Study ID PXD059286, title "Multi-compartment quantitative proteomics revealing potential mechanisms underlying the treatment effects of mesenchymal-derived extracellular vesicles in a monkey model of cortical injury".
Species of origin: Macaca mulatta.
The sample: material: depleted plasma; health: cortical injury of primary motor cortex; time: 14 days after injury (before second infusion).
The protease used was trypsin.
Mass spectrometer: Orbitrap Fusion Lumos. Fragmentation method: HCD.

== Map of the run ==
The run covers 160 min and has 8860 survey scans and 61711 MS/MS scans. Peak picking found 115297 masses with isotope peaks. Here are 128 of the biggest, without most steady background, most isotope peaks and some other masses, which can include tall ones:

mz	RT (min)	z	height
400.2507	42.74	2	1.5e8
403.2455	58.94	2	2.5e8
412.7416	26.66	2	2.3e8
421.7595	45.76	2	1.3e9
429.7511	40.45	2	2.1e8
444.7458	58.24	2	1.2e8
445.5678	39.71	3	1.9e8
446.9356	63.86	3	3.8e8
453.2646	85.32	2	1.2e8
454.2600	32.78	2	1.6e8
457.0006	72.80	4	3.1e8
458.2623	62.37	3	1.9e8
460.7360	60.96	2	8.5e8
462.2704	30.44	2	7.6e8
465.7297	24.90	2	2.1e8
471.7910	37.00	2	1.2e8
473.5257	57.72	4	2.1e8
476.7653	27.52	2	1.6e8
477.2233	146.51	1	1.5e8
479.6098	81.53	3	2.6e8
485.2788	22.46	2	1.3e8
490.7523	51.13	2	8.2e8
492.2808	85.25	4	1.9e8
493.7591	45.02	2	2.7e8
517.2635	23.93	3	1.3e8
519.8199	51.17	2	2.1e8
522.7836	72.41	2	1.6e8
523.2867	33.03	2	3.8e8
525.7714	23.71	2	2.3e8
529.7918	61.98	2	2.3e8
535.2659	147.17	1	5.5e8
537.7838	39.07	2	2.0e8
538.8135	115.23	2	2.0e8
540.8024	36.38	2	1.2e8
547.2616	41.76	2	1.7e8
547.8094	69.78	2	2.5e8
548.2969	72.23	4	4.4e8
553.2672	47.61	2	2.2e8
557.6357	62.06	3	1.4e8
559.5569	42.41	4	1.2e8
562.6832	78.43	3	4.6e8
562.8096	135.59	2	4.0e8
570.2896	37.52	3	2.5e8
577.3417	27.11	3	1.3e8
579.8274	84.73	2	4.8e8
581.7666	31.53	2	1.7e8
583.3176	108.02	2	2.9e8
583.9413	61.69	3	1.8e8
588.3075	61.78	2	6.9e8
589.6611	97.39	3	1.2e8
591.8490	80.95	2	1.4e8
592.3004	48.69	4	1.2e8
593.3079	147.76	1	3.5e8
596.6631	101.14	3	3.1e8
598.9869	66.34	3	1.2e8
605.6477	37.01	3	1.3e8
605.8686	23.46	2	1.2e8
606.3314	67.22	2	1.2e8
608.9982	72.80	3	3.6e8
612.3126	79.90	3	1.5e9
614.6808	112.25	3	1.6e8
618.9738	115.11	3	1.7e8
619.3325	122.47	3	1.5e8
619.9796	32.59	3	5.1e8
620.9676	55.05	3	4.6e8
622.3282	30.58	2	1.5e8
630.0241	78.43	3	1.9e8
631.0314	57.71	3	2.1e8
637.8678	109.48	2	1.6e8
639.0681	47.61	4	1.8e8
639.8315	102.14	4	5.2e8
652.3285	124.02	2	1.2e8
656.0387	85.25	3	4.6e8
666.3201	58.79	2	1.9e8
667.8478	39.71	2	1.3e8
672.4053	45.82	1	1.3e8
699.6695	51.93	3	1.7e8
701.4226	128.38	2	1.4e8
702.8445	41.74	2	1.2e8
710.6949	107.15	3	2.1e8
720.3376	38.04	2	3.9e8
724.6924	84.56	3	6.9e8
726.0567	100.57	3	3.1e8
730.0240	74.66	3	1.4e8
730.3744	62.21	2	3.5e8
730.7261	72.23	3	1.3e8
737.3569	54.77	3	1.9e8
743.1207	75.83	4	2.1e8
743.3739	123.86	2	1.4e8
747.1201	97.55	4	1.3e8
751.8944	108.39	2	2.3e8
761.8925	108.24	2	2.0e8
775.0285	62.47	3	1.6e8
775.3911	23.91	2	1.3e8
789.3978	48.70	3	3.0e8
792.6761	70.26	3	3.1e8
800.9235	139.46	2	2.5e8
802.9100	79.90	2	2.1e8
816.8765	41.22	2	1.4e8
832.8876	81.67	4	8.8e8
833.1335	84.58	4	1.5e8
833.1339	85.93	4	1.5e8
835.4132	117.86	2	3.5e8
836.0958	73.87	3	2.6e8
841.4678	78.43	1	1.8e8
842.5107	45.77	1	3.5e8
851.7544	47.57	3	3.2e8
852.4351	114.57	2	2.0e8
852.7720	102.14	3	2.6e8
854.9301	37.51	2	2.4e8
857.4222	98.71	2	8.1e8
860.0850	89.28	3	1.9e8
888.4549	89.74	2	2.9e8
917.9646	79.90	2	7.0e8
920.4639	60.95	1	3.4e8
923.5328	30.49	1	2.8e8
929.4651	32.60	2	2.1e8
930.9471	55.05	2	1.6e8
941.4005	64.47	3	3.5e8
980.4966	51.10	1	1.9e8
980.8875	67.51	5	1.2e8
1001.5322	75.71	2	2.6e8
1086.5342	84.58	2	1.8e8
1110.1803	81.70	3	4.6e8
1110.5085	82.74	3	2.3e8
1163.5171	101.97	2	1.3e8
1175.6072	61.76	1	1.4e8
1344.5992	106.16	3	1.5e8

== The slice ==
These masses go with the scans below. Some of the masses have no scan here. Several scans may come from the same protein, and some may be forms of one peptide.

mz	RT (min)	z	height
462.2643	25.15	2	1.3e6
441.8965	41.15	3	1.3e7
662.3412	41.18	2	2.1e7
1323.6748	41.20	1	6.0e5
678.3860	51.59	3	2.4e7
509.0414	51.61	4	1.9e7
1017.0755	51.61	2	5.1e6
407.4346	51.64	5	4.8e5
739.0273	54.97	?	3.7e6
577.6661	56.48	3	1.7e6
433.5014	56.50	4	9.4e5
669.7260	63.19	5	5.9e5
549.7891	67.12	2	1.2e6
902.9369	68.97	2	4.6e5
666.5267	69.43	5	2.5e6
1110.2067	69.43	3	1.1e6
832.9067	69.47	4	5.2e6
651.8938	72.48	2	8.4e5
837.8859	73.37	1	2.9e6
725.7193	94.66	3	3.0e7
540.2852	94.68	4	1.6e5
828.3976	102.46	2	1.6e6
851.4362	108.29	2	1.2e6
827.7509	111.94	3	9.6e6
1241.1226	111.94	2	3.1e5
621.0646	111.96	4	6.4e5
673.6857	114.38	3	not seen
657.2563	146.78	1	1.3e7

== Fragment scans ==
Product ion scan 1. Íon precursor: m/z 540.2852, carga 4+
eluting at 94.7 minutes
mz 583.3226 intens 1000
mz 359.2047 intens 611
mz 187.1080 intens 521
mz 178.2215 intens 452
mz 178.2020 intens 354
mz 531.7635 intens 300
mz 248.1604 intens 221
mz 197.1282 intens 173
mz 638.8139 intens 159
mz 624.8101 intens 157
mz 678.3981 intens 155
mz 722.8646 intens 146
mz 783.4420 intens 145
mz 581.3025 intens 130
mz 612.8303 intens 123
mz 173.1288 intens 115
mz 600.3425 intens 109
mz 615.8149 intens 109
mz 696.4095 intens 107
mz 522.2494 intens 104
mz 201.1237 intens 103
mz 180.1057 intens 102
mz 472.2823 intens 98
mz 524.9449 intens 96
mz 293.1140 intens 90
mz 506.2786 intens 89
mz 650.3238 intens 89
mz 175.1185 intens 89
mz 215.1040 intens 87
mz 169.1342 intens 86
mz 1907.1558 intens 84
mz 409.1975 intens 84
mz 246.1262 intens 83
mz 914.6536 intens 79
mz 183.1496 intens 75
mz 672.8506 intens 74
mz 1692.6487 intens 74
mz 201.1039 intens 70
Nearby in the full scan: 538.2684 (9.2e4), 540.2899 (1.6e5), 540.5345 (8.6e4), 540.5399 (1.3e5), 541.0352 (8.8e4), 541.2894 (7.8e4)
Top candidate: DVPDHKELNLDVSIQ[-17.0265]LPSR [doubtful, 35%] / DVPDHKELNLDVSLQ[-17.0265]LPSR [doubtful, 35%]
Labelled peaks for the leading candidate: 169.13: internal-VP-CO, 173.13: internal-SI-CO, 175.12: y1+, 180.11: y3++, 187.11: a2+, 197.13: internal-VP, 201.12: internal-SI, 215.10: b2+, 359.20: y3+, 472.28: y4+, 581.30: b10++, 583.32: y5+, 612.83: y11++, 638.81: b11++, 678.40: y6-H2O+, 696.41: y6+, 722.86: b13-H2O++, 783.44: y7+

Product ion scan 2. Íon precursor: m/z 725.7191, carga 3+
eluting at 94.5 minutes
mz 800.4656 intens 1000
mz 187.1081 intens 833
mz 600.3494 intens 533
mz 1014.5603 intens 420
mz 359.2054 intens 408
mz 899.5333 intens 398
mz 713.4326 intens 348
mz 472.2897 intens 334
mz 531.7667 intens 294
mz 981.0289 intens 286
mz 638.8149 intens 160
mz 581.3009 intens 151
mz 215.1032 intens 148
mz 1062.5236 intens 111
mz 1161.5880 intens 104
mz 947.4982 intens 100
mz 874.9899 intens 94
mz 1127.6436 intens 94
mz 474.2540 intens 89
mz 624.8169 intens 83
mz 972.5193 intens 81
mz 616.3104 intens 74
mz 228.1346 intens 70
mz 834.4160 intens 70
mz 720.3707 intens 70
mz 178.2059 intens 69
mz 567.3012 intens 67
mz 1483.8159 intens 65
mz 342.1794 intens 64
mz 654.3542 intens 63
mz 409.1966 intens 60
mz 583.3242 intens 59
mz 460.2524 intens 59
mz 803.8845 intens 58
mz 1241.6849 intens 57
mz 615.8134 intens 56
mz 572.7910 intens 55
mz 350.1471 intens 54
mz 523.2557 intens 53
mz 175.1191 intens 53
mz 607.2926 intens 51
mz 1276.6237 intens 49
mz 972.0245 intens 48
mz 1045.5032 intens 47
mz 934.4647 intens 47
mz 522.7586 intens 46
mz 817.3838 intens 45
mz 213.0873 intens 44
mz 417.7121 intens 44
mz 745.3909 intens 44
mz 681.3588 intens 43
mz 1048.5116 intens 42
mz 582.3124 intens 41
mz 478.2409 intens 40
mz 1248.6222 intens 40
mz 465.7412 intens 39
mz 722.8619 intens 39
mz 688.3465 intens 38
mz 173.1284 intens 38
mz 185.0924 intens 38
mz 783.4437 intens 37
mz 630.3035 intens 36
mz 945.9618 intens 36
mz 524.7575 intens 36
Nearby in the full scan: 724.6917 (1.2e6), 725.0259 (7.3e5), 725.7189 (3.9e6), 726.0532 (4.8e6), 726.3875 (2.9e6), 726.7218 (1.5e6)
Top candidate: DVPDHKELNLDVSIQLPSR [tentative, 50%] / DVPDHKELNLDVSLQLPSR [tentative, 50%]
Labelled peaks for the leading candidate: 175.12: y1+, 185.09: internal-PS, 187.11: a2+, 213.09: internal-PD, 215.10: b2+, 228.13: y4-NH3++, 342.18: y3-NH3+, 350.15: internal-PDH, 359.21: y3+, 472.29: y4+, 478.24: internal-PDHK, 524.76: b9++, 572.79: b10-NH3++, 581.30: b10++, 583.32: y5-NH3+, 600.35: y5+, 630.30: b11-NH3++, 638.81: b11++, 654.35: y17+++, 688.35: b12++, 713.43: y6+, 720.37: internal-PDHKEL, 722.86: b13-H2O++, 783.44: y7-NH3+, 800.47: y7+, 874.99: y15++, 899.53: y8+, 934.46: b8+, 972.02: y17-H2O++, 972.52: y17-NH3++, 981.03: y17++, 1014.56: y9+, 1048.51: b9+, 1127.64: y10+, 1161.59: b10+, 1241.68: y11+, 1248.62: a11+, 1276.62: b11+, 1483.82: y13+

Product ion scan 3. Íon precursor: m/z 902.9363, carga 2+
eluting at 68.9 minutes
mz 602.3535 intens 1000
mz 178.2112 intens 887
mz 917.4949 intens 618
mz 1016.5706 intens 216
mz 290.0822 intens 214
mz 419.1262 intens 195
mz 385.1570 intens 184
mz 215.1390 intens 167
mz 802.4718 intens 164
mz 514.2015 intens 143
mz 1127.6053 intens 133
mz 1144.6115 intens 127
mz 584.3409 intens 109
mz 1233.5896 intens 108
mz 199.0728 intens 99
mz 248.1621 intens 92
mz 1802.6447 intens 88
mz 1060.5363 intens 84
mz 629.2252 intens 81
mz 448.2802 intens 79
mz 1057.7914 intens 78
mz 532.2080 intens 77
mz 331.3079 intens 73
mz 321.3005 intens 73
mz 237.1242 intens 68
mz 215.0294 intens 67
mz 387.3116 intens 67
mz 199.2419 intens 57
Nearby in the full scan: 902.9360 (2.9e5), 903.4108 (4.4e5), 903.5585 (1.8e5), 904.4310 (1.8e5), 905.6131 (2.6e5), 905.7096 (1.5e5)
Top candidate: EIC[+57.0215]EEQVN[+0.9840]SLPGSITK [confident, 99%]
Labelled peaks: 215.14: a2+, 248.16: y2+, 290.08: internal-C[+57.0215]E, 385.16: b3-H2O+, 419.13: internal-C[+57.0215]EE, 448.28: y4+, 514.20: b4-H2O+, 532.21: b4+, 584.34: y6-H2O+, 602.35: y6+, 802.47: y8+, 917.49: y9+, 1016.57: y10+, 1127.61: y11-NH3+, 1144.61: y11+

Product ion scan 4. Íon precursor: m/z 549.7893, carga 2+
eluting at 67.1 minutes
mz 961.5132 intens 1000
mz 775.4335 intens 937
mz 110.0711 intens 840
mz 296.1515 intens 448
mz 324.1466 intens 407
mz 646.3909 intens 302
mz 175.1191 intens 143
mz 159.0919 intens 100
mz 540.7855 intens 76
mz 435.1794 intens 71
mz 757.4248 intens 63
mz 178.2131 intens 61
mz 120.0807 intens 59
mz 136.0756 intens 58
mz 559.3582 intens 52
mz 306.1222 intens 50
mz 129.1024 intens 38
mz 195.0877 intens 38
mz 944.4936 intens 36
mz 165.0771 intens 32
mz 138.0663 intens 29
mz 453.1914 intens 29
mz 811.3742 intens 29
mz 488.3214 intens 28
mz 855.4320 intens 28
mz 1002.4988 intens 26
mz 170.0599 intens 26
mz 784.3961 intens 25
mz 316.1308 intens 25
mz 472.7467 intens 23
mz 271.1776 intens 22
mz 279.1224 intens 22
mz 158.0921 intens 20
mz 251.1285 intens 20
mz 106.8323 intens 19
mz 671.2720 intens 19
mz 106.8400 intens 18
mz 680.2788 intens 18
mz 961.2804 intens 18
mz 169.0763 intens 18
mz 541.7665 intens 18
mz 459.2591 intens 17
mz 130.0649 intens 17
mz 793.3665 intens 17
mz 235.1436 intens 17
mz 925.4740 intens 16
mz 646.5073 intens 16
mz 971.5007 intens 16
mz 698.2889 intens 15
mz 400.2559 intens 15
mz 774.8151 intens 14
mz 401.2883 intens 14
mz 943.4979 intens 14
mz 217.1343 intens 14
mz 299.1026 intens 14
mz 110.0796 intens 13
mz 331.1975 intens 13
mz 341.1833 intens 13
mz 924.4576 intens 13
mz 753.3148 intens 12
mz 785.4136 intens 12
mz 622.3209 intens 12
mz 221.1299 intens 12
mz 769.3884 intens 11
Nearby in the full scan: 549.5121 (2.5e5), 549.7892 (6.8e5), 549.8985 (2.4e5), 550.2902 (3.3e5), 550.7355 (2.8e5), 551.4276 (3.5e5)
Top candidate: HWESASLLR [confident, 99%]
Labelled peaks: 110.07: immonium H, 158.09: y1-NH3+, 159.09: immonium W, 175.12: y1+, 271.18: y2-NH3+, 296.15: a2+, 316.13: internal-WE, 324.15: b2+, 401.29: y3+, 435.18: b3-H2O+, 453.19: b3+, 472.75: y8-NH3++, 488.32: y4+, 540.79: parent-H2O++, 559.36: y5+, 646.39: y6+, 680.28: b6-H2O+, 698.29: b6+, 757.42: y7-H2O+, 775.43: y7+, 793.37: b7-H2O+, 811.37: b7+, 924.46: b8+, 943.50: y8-H2O+, 944.49: y8-NH3+, 961.51: y8+

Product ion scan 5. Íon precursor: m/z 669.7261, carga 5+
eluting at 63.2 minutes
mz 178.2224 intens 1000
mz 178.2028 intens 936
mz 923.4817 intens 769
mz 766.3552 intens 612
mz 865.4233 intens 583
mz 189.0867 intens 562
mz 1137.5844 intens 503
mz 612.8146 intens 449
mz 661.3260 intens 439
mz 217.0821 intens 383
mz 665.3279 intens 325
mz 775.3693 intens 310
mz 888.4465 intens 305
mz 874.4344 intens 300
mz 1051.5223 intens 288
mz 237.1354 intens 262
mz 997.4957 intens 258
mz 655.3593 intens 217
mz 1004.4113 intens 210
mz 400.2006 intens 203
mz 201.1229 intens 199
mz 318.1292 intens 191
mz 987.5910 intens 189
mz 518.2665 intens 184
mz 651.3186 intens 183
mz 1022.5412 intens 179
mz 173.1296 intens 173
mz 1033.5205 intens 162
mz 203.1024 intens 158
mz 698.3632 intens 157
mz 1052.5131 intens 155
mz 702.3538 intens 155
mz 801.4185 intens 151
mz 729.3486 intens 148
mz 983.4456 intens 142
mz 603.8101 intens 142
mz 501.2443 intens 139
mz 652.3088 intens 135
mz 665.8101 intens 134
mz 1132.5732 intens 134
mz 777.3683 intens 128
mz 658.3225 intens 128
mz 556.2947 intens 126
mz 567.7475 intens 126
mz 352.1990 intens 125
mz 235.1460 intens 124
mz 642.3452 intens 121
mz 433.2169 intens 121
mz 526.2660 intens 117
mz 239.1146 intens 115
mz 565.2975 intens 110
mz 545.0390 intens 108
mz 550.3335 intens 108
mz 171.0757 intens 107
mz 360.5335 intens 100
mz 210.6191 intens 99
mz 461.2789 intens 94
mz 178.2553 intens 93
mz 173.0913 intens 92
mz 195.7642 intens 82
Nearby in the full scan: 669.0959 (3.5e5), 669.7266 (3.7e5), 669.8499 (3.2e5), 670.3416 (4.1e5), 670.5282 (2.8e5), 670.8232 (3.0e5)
Top candidate: SEETKENEGFTVTAEGKGQGTLSVVTM[+15.9949]YHAK [fairly confident, 90%]
Labelled peaks: 189.09: a2+, 201.12: y2-NH3+, 217.08: b2+, 318.13: a3+, 433.22: y7++, 501.24: y4-NH3+, 518.27: y4+, 526.27: y9++, 665.33: y19+++, 698.36: y20+++, 702.35: y6-CH4SO+, 766.36: y6+, 865.42: y7+, 997.50: y19++, 1004.41: b9+, 1033.52: y9-H2O+, 1051.52: y9+

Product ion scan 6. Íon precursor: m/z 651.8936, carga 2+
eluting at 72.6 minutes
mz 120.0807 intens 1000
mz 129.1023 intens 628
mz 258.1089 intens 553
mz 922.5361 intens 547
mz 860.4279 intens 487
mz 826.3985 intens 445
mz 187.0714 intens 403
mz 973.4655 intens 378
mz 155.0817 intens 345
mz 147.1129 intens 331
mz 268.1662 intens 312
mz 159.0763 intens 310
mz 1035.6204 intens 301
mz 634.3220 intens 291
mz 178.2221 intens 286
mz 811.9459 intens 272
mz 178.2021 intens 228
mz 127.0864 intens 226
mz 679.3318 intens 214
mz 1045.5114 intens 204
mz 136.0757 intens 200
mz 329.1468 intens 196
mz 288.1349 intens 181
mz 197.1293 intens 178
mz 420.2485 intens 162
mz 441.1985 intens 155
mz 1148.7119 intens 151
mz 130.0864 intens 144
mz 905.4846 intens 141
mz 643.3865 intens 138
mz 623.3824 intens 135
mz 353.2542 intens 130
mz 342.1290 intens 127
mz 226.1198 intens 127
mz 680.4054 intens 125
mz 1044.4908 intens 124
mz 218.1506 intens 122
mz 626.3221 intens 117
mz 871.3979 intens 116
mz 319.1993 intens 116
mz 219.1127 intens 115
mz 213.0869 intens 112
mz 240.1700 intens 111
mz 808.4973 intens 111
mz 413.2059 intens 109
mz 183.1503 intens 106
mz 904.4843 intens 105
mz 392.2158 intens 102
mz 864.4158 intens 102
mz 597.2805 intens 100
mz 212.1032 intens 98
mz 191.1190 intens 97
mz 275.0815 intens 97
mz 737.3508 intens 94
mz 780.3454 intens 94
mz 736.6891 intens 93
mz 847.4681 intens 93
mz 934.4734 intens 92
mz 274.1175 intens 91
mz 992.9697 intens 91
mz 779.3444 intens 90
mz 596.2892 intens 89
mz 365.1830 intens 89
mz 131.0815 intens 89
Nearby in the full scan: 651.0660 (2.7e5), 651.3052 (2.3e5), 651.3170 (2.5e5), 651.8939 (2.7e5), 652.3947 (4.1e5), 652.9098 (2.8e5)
Top candidate: GPLLNKFLTTAK [confident, 99%]
Labelled peaks: 120.08: immonium F, 127.09: a2+, 129.10: y1-H2O+, 130.09: y1-NH3+, 147.11: y1+, 155.08: b2+, 218.15: y2+, 240.17: a3+, 268.17: b3+, 319.20: y3+, 420.25: y4+, 623.38: b6+, 643.39: parent-NH3++, 680.41: y6+, 808.50: y7+, 922.54: y8+, 1035.62: y9+, 1148.71: y10+

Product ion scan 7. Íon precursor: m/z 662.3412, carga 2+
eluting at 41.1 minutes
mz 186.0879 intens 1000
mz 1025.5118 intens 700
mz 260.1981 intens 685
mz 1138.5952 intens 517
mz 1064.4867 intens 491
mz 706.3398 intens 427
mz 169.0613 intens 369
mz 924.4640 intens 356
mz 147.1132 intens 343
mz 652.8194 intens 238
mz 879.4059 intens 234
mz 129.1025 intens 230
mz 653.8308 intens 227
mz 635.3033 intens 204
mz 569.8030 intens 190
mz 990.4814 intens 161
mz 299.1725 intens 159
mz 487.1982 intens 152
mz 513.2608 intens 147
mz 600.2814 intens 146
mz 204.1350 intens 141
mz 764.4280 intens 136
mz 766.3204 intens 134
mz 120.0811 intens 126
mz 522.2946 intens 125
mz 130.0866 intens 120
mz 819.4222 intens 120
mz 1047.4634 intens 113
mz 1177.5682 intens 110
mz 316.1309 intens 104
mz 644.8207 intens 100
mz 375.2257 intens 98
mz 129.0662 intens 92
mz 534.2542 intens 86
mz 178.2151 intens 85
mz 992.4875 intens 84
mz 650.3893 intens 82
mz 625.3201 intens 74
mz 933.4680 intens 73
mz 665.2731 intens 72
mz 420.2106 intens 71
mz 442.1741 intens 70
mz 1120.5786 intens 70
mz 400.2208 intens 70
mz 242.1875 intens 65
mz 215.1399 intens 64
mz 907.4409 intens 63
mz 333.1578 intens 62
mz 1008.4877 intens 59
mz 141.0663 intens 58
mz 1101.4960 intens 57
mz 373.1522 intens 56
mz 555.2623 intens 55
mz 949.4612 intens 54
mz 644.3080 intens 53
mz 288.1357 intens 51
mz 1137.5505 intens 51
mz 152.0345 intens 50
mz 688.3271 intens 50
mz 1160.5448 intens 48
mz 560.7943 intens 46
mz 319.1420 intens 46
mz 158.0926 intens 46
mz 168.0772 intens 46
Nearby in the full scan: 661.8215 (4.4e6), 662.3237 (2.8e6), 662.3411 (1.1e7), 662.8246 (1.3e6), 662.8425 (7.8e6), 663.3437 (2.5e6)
Top candidate: GQLTC[+57.0215]NKFDLK [confident, 99%]
Labelled peaks: 120.08: immonium F, 129.10: y1-H2O+, 130.09: y1-NH3+, 147.11: y1+, 158.09: a2+, 168.08: b2-H2O+, 169.06: b2-NH3+, 186.09: b2+, 215.14: internal-LT, 242.19: y2-H2O+, 260.20: y2+, 299.17: b3+, 375.23: y3+, 400.22: b4+, 513.26: y8++, 522.29: y4+, 560.79: y9-H2O++, 569.80: y9++, 625.32: y10-NH3++, 650.39: y5+, 653.83: parent-NH3++, 764.43: y6+, 907.44: y7-NH3+, 924.46: y7+, 949.46: b8+, 1008.49: y8-NH3+, 1025.51: y8+, 1047.46: b9-NH3+, 1064.49: b9+, 1120.58: y9-H2O+, 1138.60: y9+, 1160.54: b10-NH3+, 1177.57: b10+
Further peaks fit a co-eluting peptide: QGFGNIATNTDGK [z=2] - 204.14: y2+, 333.16: b3+, 420.21: y4+, 534.25: y5+, 635.30: y6+, 706.34: y7+, 819.42: y8+, 933.47: y9+, 1137.55: y11+

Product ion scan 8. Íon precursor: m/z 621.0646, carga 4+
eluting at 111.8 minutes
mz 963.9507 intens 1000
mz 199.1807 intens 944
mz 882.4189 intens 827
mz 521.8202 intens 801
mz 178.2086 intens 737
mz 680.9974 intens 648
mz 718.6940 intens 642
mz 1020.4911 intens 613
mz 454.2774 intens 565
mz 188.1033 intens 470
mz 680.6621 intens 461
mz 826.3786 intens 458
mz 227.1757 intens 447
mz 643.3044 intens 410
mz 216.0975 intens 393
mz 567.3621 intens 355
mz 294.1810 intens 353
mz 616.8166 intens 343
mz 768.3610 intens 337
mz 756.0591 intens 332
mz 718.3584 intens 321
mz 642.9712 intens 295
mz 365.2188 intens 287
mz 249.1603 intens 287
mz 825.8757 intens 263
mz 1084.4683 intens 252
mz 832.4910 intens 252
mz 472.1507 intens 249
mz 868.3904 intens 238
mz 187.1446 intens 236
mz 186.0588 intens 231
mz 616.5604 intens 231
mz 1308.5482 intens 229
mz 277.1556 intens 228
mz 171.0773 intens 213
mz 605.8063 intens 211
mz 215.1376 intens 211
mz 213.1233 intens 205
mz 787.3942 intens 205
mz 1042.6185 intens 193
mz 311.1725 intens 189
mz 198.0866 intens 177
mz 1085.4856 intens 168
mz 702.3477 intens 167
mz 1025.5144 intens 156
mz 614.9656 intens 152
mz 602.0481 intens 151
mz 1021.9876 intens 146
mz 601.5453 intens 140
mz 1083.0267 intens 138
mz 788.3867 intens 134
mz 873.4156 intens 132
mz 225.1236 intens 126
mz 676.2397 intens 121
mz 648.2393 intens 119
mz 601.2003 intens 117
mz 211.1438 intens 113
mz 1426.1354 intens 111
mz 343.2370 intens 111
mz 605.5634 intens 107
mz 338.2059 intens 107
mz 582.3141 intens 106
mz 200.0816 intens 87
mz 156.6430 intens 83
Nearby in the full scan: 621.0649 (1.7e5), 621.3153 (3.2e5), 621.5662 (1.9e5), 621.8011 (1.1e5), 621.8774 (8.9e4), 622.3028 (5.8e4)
Top candidate: NTLIIYLDKVSHSEDDC[+57.0215]IAFK [confident, 99%]
Labelled peaks: 187.14: internal-TL-CO, 188.10: a2+, 198.09: b2-H2O+, 199.18: internal-LI-CO, 215.14: internal-TL, 216.10: b2+, 227.18: internal-LI, 277.16: y2-NH3+, 294.18: y2+, 311.17: b3-H2O+, 365.22: y3+, 616.56: parent-H2O++++, 616.82: parent-H2O++++ 13C, 642.97: y16+++, 643.30: y16+++ 13C, 680.66: y17+++, 681.00: y17+++ 13C, 718.36: y18+++, 718.69: y18+++ 13C, 756.06: y19+++, 768.36: y13++, 825.88: y14++, 826.38: y14++ 13C, 868.39: y7+, 873.42: y15-H2O++, 882.42: y15++, 963.95: y16++, 1020.49: y17++, 1084.47: y9+, 1308.55: y11+

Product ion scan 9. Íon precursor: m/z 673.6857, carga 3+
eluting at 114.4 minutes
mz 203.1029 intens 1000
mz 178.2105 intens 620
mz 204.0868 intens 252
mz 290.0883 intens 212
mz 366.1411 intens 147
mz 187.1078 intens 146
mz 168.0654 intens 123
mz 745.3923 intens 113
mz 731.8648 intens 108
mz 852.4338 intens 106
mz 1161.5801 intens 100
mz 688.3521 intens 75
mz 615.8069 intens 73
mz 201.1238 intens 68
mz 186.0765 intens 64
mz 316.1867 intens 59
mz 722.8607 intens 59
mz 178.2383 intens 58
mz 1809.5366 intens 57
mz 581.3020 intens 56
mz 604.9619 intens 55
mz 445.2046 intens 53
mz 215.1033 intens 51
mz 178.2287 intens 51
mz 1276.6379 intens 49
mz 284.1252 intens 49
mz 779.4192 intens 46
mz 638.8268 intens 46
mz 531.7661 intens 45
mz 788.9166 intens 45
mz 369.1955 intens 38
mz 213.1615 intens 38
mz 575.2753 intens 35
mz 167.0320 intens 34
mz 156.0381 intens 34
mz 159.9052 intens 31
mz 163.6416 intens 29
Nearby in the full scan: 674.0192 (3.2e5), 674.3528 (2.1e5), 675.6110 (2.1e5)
Top candidate: DVPDHKELNLDVSIQLPS [tentative, 45%] / DVPDHKELNLDVSLQLPS [tentative, 45%]
Labelled peaks for the leading candidate: 187.11: a2+, 201.12: internal-SI, 203.10: y2+, 215.10: b2+, 316.19: y3+, 581.30: b10++, 688.35: b12++, 722.86: b13-H2O++, 731.86: b13++, 852.43: b15++, 1161.58: b10+, 1276.64: b11+

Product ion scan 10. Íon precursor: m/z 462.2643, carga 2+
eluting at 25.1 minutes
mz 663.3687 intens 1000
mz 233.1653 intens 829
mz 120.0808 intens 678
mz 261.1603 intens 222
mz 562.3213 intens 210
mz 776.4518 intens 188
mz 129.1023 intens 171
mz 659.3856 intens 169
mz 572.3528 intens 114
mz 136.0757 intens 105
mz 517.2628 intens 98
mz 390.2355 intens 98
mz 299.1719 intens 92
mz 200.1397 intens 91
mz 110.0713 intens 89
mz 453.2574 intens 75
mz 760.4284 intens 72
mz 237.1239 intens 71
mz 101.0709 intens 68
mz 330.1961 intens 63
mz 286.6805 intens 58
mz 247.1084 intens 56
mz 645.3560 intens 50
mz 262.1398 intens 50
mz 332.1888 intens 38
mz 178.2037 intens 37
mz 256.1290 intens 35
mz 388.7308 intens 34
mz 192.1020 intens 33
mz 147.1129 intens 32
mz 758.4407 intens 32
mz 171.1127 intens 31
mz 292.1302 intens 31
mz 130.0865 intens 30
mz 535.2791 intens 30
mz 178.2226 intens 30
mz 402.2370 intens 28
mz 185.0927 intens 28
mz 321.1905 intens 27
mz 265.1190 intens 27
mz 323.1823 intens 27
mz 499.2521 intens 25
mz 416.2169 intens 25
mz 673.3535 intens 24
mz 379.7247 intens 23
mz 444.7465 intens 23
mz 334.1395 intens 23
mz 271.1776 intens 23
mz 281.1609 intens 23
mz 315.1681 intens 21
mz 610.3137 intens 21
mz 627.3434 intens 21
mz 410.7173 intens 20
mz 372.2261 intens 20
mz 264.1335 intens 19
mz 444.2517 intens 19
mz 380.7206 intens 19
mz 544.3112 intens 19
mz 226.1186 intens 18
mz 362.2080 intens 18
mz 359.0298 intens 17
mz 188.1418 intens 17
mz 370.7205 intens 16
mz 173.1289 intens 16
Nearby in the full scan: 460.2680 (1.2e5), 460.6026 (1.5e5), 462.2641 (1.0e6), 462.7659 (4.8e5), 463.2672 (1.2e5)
Top candidate: FLTTAKDK [confident, 99%]
Labelled peaks: 120.08: immonium F, 129.10: y1-H2O+, 130.09: y1-NH3+, 147.11: y1+, 200.14: internal-AK, 233.17: a2+, 261.16: b2+, 262.14: y2+, 315.17: internal-AKD, 323.18: b6-NH3++, 332.19: y6++, 362.21: b3+, 372.23: y3-H2O+, 379.72: y7-H2O++, 388.73: y7++, 390.24: y3+, 402.24: internal-TTAK, 416.22: internal-TAKD, 453.26: parent-H2O++, 544.31: y5-H2O+, 562.32: y5+, 645.36: b6-NH3+, 663.37: y6+, 758.44: y7-H2O+, 776.45: y7+

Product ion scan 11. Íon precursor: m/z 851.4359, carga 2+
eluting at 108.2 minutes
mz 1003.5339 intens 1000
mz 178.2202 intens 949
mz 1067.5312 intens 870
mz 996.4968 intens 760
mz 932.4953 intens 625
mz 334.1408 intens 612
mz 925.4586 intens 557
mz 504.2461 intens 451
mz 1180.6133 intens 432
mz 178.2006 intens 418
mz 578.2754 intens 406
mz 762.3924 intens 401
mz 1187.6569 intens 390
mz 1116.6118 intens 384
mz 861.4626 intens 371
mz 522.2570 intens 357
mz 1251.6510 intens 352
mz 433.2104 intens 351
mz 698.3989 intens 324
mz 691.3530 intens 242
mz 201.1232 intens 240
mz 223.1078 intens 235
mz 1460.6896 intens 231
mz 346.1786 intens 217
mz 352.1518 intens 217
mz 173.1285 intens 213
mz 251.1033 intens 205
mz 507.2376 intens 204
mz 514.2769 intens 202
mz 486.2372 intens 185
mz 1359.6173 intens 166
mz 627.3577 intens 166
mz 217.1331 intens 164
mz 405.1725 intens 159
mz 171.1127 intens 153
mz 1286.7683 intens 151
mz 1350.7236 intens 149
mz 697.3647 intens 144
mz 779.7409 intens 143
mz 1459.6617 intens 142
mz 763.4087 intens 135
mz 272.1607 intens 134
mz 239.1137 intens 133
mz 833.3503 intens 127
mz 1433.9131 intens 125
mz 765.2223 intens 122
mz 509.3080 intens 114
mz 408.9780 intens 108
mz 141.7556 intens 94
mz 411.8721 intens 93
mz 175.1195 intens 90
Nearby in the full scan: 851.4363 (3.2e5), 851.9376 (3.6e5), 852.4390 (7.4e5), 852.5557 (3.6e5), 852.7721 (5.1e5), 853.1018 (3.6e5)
Top candidate: SYTVAIAAYALAQM[+15.9949]GR [confident, 99%]
Labelled peaks: 171.11: internal-VA, 173.13: internal-TV-CO, 175.12: y1+, 201.12: internal-TV, 223.11: a2+, 251.10: b2+, 272.16: internal-TVA, 334.14: b3-H2O+, 352.15: b3+, 433.21: b4-H2O+, 504.25: b5-H2O+, 507.24: y4+, 514.28: y5-CH4SO+, 522.26: b5+, 578.28: y5+, 627.36: y6-CH4SO+, 691.35: y6+, 698.40: y7-CH4SO+, 762.39: y7+, 861.46: y8-CH4SO+, 925.46: y8+, 932.50: y9-CH4SO+, 996.50: y9+, 1003.53: y10-CH4SO+, 1067.53: y10+, 1116.61: y11-CH4SO+, 1180.61: y11+, 1187.66: y12-CH4SO+, 1251.65: y12+, 1350.72: y13+

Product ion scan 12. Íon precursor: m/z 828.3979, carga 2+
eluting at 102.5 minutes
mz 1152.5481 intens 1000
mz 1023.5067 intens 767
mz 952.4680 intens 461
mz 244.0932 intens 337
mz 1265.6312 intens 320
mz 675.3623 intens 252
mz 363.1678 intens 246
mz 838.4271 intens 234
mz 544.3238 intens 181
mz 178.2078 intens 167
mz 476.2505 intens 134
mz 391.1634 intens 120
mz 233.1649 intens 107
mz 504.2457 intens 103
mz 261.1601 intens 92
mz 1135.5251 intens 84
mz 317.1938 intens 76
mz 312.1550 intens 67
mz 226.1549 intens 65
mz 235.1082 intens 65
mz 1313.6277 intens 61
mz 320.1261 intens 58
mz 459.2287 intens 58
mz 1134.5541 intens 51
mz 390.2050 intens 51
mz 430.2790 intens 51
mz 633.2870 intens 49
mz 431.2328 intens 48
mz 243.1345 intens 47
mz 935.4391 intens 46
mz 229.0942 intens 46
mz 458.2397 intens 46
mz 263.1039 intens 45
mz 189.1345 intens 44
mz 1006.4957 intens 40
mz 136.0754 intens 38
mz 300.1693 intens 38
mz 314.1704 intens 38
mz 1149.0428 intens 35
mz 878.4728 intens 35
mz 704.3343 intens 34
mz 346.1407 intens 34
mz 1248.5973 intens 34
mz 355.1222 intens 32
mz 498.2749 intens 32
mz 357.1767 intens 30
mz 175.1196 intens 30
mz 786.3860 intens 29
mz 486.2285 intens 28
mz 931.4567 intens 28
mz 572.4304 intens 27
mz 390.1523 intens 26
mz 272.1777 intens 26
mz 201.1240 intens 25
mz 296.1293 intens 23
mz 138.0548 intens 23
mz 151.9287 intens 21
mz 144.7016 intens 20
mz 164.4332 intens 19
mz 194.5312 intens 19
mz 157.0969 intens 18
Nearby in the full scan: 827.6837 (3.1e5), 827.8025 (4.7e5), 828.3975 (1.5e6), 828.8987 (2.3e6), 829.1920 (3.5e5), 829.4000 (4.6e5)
Top candidate: AGDFLEANYMNLQR[+14.0157] [fairly confident, 90%]
Labelled peaks: 136.08: immonium Y, 189.13: y1+, 233.16: internal-FL-CO, 235.11: internal-DF-CO, 243.13: internal-LE, 244.09: b3+, 261.16: internal-FL, 263.10: internal-DF, 300.17: y2-NH3+, 314.17: internal-LEA, 317.19: y2+, 320.13: internal-GDF, 363.17: a4+, 390.21: internal-FLE, 391.16: b4+, 430.28: y3+, 476.25: a5+, 504.25: b5+, 544.32: y4+, 633.29: b6+, 675.36: y5+, 704.33: b7+, 838.43: y6+, 935.44: y7-NH3+, 952.47: y7+, 1023.51: y8+, 1135.53: y9-NH3+, 1152.55: y9+, 1248.60: y10-NH3+, 1265.63: y10+

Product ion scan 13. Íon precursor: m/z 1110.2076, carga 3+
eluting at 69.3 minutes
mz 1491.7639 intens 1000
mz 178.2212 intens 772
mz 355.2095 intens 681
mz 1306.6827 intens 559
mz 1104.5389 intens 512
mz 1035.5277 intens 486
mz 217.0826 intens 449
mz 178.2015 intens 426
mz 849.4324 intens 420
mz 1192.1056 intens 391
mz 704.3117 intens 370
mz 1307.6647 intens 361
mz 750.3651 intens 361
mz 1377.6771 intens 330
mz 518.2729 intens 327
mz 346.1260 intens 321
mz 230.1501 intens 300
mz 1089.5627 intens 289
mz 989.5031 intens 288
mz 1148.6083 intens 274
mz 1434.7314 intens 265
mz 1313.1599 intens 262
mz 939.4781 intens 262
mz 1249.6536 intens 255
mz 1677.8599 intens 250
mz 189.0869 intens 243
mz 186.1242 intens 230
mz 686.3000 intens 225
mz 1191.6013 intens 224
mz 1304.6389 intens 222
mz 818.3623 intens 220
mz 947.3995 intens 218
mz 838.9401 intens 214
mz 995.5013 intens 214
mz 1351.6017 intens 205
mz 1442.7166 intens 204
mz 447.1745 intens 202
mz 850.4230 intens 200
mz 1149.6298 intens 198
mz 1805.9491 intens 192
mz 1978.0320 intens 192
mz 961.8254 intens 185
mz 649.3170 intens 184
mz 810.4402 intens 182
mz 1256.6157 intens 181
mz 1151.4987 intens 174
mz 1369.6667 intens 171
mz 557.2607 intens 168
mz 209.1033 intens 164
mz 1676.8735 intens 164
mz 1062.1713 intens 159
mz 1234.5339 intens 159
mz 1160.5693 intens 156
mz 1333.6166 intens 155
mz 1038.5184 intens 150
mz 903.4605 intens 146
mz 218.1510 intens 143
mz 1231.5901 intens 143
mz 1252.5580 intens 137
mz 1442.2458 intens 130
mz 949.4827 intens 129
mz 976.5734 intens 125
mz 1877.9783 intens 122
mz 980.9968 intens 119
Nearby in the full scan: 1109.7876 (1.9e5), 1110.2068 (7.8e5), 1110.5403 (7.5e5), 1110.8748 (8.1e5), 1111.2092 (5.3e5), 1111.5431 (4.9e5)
Against scan 5, the neutral mass is about 15.99 Da lighter. Shared peaks include that scan's b2+ and y4+. Shifted by that mass, divided by the ion's charge: scan 5's y6+ to 750.37, y7+ to 849.43, y9+ to 1035.53, y19++ to 989.50.
Top candidate: SEETKENEGFTVTAEGKGQGTLSVVTMYHAK [confident, 99%]
Labelled peaks: 186.12: internal-GK, 189.09: a2+, 209.10: internal-HA, 217.08: b2+, 218.15: y2+, 230.15: internal-TK, 346.13: b3+, 355.21: y3+, 447.17: b4+, 518.27: y4+, 557.26: b5-H2O+, 649.32: y5+, 686.30: b6-H2O+, 704.31: b6+, 750.37: y6+, 810.44: y15++, 818.36: b7+, 838.94: y16++, 849.43: y7+, 903.46: y17++, 947.40: b8+, 981.00: y19-NH3++, 989.50: y19++, 1035.53: y9+, 1089.56: y21++, 1104.54: parent-NH3+++, 1148.61: y10+, 1151.50: b10+, 1191.60: y23++, 1192.11: y23++ 13C, 1231.59: b24-H2O++, 1234.53: b11-H2O+, 1249.65: y11+, 1304.64: y25-NH3++, 1306.68: y12+, 1313.16: y25++, 1333.62: b12-H2O+, 1351.60: b12+, 1377.68: y26++, 1434.73: y13+, 1491.76: y14+, 1676.87: y16+, 1805.95: y17+, 1978.03: y19+

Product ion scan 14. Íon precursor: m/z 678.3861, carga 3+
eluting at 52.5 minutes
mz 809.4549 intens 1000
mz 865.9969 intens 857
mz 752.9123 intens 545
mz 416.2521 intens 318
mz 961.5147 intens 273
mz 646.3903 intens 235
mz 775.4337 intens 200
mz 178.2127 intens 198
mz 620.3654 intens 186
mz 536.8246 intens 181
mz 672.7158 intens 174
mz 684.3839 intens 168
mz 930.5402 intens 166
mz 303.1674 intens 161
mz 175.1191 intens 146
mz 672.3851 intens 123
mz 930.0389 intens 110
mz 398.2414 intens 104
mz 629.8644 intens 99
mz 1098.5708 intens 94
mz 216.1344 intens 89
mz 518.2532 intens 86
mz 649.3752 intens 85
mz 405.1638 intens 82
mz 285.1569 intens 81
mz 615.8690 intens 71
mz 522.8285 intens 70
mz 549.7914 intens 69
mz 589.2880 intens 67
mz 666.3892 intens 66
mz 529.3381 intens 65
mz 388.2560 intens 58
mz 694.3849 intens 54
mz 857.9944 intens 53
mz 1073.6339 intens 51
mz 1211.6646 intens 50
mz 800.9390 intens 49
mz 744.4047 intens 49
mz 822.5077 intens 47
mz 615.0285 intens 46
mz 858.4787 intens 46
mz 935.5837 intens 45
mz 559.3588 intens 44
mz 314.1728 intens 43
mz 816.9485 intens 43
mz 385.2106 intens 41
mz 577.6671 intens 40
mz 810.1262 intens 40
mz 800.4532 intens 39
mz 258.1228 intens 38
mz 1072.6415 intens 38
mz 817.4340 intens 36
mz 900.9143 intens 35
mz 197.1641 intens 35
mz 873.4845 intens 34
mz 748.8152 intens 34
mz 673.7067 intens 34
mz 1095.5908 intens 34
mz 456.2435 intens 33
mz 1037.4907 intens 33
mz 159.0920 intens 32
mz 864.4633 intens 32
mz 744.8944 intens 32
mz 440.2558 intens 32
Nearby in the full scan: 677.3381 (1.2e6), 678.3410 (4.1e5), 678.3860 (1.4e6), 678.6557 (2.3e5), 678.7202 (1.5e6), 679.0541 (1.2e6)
Compared with scan 4, the neutral mass is about 934.57 Da heavier. The peaks in common include scan 4's y1+, y5+, y6+, y7+ and y8+.
Top candidate: SSKIIHRIHWESASLLR [confident, 99%]
Labelled peaks: 159.09: immonium W, 175.12: y1+, 216.13: internal-SK, 285.16: b3-H2O+, 303.17: b3+, 388.26: a4+, 398.24: b4-H2O+, 416.25: b4+, 529.34: b5+, 536.82: b9++, 549.79: y9++, 559.36: y5+, 577.67: y14+++, 620.37: y15+++, 629.86: b10++, 646.39: y6+, 649.38: b6-NH3+, 666.39: b6+, 672.39: parent-H2O+++, 672.72: parent-NH3+++, 684.38: y11++, 694.38: b11++, 744.40: y12-NH3++, 752.91: y12++, 775.43: y7+, 800.45: y13-H2O++, 800.94: y13-NH3++, 809.45: y13++, 866.00: y14++, 873.48: b15++, 930.04: y15++, 930.54: y15++ 13C, 935.58: b8+, 961.51: y8+, 1072.64: b9+, 1098.57: y9+, 1211.66: y10+

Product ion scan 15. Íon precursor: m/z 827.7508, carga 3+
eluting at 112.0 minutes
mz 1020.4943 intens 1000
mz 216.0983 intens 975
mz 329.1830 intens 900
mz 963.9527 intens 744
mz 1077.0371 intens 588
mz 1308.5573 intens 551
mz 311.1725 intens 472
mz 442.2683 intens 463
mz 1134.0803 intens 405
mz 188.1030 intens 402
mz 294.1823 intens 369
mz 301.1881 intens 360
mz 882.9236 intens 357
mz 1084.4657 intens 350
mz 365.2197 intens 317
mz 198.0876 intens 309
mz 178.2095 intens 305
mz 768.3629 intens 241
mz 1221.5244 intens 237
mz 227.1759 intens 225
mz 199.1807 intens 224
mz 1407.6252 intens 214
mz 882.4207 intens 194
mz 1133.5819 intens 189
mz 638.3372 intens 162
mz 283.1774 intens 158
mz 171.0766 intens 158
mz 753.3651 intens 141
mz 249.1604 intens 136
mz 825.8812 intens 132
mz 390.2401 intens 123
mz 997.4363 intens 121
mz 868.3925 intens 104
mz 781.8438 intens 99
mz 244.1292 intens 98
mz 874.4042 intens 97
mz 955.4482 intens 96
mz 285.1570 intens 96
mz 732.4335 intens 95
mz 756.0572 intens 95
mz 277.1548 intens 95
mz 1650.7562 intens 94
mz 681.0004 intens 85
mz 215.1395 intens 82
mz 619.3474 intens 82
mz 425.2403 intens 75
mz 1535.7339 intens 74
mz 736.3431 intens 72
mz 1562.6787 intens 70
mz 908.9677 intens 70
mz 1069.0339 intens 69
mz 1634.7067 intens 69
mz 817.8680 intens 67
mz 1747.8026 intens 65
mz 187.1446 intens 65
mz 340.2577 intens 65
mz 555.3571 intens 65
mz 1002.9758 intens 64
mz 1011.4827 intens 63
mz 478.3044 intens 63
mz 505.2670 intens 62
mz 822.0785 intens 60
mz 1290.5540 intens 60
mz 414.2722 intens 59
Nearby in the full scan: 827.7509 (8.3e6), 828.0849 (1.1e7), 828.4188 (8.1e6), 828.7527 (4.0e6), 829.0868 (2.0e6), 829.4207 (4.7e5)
The same neutral mass as scan 8, in a different charge state and at about the same time. The peaks in common include scan 8's y9+, y11+, y13++, y14++, y15++, y16++, y17++ and y19+++.
Top candidate: NTLIIYLDKVSHSEDDC[+57.0215]IAFK [confident, 99%]
Labelled peaks: 187.14: internal-TL-CO, 188.10: a2+, 198.09: b2-H2O+, 199.18: internal-LI-CO, 215.14: internal-TL, 216.10: b2+, 227.18: internal-LI, 244.13: internal-DK, 277.15: y2-NH3+, 294.18: y2+, 301.19: a3+, 311.17: b3-H2O+, 329.18: b3+, 365.22: y3+, 390.24: internal-IIY, 414.27: a4+, 425.24: b4-NH3+, 442.27: b4+, 478.30: y4+, 505.27: internal-IYLD, 555.36: b5+, 638.34: y5+, 736.34: y6-NH3+, 753.37: y6+, 756.06: y19+++, 768.36: y13++, 822.08: parent-NH3+++, 825.88: y14++, 868.39: y7+, 882.42: y15++, 882.92: y15++ 13C, 955.45: y16-NH3++, 963.95: y16++, 997.44: y8+, 1011.48: y17-H2O++, 1020.49: y17++, 1077.04: y18++, 1084.47: y9+, 1133.58: y19++, 1134.08: y19++ 13C, 1221.52: y10+, 1290.55: y11-H2O+, 1308.56: y11+, 1407.63: y12+, 1535.73: y13+, 1650.76: y14+

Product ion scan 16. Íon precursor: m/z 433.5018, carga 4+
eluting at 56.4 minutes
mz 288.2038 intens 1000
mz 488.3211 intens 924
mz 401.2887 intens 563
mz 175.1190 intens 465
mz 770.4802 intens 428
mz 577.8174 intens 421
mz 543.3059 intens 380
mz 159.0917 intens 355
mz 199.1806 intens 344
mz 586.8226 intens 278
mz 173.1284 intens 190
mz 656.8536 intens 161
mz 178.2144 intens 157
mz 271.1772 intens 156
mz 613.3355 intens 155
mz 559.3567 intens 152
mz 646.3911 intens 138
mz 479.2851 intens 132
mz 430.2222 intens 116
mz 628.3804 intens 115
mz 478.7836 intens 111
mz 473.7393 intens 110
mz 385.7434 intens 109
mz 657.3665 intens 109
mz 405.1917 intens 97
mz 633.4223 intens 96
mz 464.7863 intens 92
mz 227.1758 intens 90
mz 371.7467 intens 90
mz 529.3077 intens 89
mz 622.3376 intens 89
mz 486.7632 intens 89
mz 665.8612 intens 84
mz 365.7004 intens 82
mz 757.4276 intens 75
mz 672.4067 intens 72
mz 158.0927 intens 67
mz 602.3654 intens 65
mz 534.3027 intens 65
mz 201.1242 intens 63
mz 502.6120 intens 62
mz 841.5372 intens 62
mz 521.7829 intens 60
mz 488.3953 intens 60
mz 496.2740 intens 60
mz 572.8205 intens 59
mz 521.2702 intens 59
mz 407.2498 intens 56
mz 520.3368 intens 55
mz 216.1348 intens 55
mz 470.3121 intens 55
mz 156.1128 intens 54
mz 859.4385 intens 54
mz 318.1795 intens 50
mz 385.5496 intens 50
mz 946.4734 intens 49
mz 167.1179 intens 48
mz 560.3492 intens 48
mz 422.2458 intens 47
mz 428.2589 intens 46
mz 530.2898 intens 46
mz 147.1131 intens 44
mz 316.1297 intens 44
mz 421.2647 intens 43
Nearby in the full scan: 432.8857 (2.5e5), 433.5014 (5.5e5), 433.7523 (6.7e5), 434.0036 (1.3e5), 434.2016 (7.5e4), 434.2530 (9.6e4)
Against scan 14, the neutral mass is about 302.16 Da lighter. Shared peaks include scan 14's y1+, y5+ and y6+. Shifted by that mass, divided by the ion's charge: that scan's b5+ to 227.18 (b2+ here), b8+ to 633.42 (b5+ here), b9+ to 770.48 (b6+ here), b9++ to 385.74 (b6++ here), b10++ to 478.78 (b7++ here).
Top candidate: IIHRIHWESASLLR [confident, 99%]
Labelled peaks: 158.09: y1-NH3+, 159.09: immonium W, 173.13: internal-SL-CO, 175.12: y1+, 199.18: a2+, 201.12: internal-SL, 227.18: b2+, 271.18: y2-NH3+, 288.20: y2+, 316.13: internal-WE, 385.74: b6++, 401.29: y3+, 407.25: internal-IHR, 470.31: y4-H2O+, 478.78: b7++, 479.29: b7++ 13C, 488.32: y4+, 520.34: b4+, 534.30: b8-H2O++, 543.31: b8++, 559.36: y5+, 577.82: b9-H2O++, 586.82: b9++, 613.34: b10-H2O++, 622.34: b10++, 628.38: y6-H2O+, 633.42: b5+, 646.39: y6+, 656.85: b11-H2O++, 665.86: b11++, 757.43: y7-H2O+, 770.48: b6+

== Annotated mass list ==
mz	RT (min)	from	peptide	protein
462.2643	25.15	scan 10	FLTTAKDK	Complement C3 (H9EXI6)
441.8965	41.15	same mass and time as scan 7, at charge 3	GQLTC[+57.0215]NKFDLK	Complement C3 (H9EXI6)
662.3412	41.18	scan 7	GQLTC[+57.0215]NKFDLK	Complement C3 (H9EXI6)
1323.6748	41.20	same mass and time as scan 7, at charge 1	GQLTC[+57.0215]NKFDLK	Complement C3 (H9EXI6)
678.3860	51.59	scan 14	SSKIIHRIHWESASLLR	Complement C3 (H9EXI6)
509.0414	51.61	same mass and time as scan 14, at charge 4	SSKIIHRIHWESASLLR	Complement C3 (H9EXI6)
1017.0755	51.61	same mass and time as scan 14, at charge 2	SSKIIHRIHWESASLLR	Complement C3 (H9EXI6)
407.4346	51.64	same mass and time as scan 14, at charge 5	SSKIIHRIHWESASLLR	Complement C3 (H9EXI6)
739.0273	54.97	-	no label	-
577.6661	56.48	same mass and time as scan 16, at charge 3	IIHRIHWESASLLR	Complement C3 (H9EXI6)
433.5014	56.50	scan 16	IIHRIHWESASLLR	Complement C3 (H9EXI6)
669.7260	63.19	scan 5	SEETKENEGFTVTAEGKGQGTLSVVTM[+15.9949]YHAK	Complement C3 (H9EXI6)
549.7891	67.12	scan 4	HWESASLLR	Complement C3 (H9EXI6)
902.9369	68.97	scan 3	EIC[+57.0215]EEQVN[+0.9840]SLPGSITK	Complement C3 (H9EXI6)
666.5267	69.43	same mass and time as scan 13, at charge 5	SEETKENEGFTVTAEGKGQGTLSVVTMYHAK	Complement C3 (H9EXI6)
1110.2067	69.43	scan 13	SEETKENEGFTVTAEGKGQGTLSVVTMYHAK	Complement C3 (H9EXI6)
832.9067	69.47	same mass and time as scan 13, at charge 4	SEETKENEGFTVTAEGKGQGTLSVVTMYHAK	Complement C3 (H9EXI6)
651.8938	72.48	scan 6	GPLLNKFLTTAK	Complement C3 (H9EXI6)
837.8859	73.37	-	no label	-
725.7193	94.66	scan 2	DVPDHKELNLDVSIQLPSR (I or L uncertain)	Complement C3 (H9EXI6)
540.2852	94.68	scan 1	DVPDHKELNLDVSIQ[-17.0265]LPSR (only a guess)	Complement C3 (H9EXI6), if the peptide is right
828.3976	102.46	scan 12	AGDFLEANYMNLQR[+14.0157]	Complement C3 (H9EXI6)
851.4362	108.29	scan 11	SYTVAIAAYALAQM[+15.9949]GR	Complement C3 (H9EXI6)
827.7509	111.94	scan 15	NTLIIYLDKVSHSEDDC[+57.0215]IAFK	Complement C3 (H9EXI6)
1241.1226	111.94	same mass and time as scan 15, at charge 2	NTLIIYLDKVSHSEDDC[+57.0215]IAFK	Complement C3 (H9EXI6)
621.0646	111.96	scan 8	NTLIIYLDKVSHSEDDC[+57.0215]IAFK	Complement C3 (H9EXI6)
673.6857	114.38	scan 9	DVPDHKELNLDVSIQLPS (I or L uncertain)	Complement C3 (H9EXI6)
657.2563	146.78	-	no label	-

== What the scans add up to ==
- Scans 2, 3, 4, 5, 6, 7, 8, 9, 10, 11, 12, 13, 14, 15 and 16: 13 peptides of Complement C3 (C3, H9EXI6). These scans cover residues 1156-1201, 1204-1217, 1285-1351, 1354-1364 and 1442-1462 of its 1663 residues. Scan 1 may belong here too.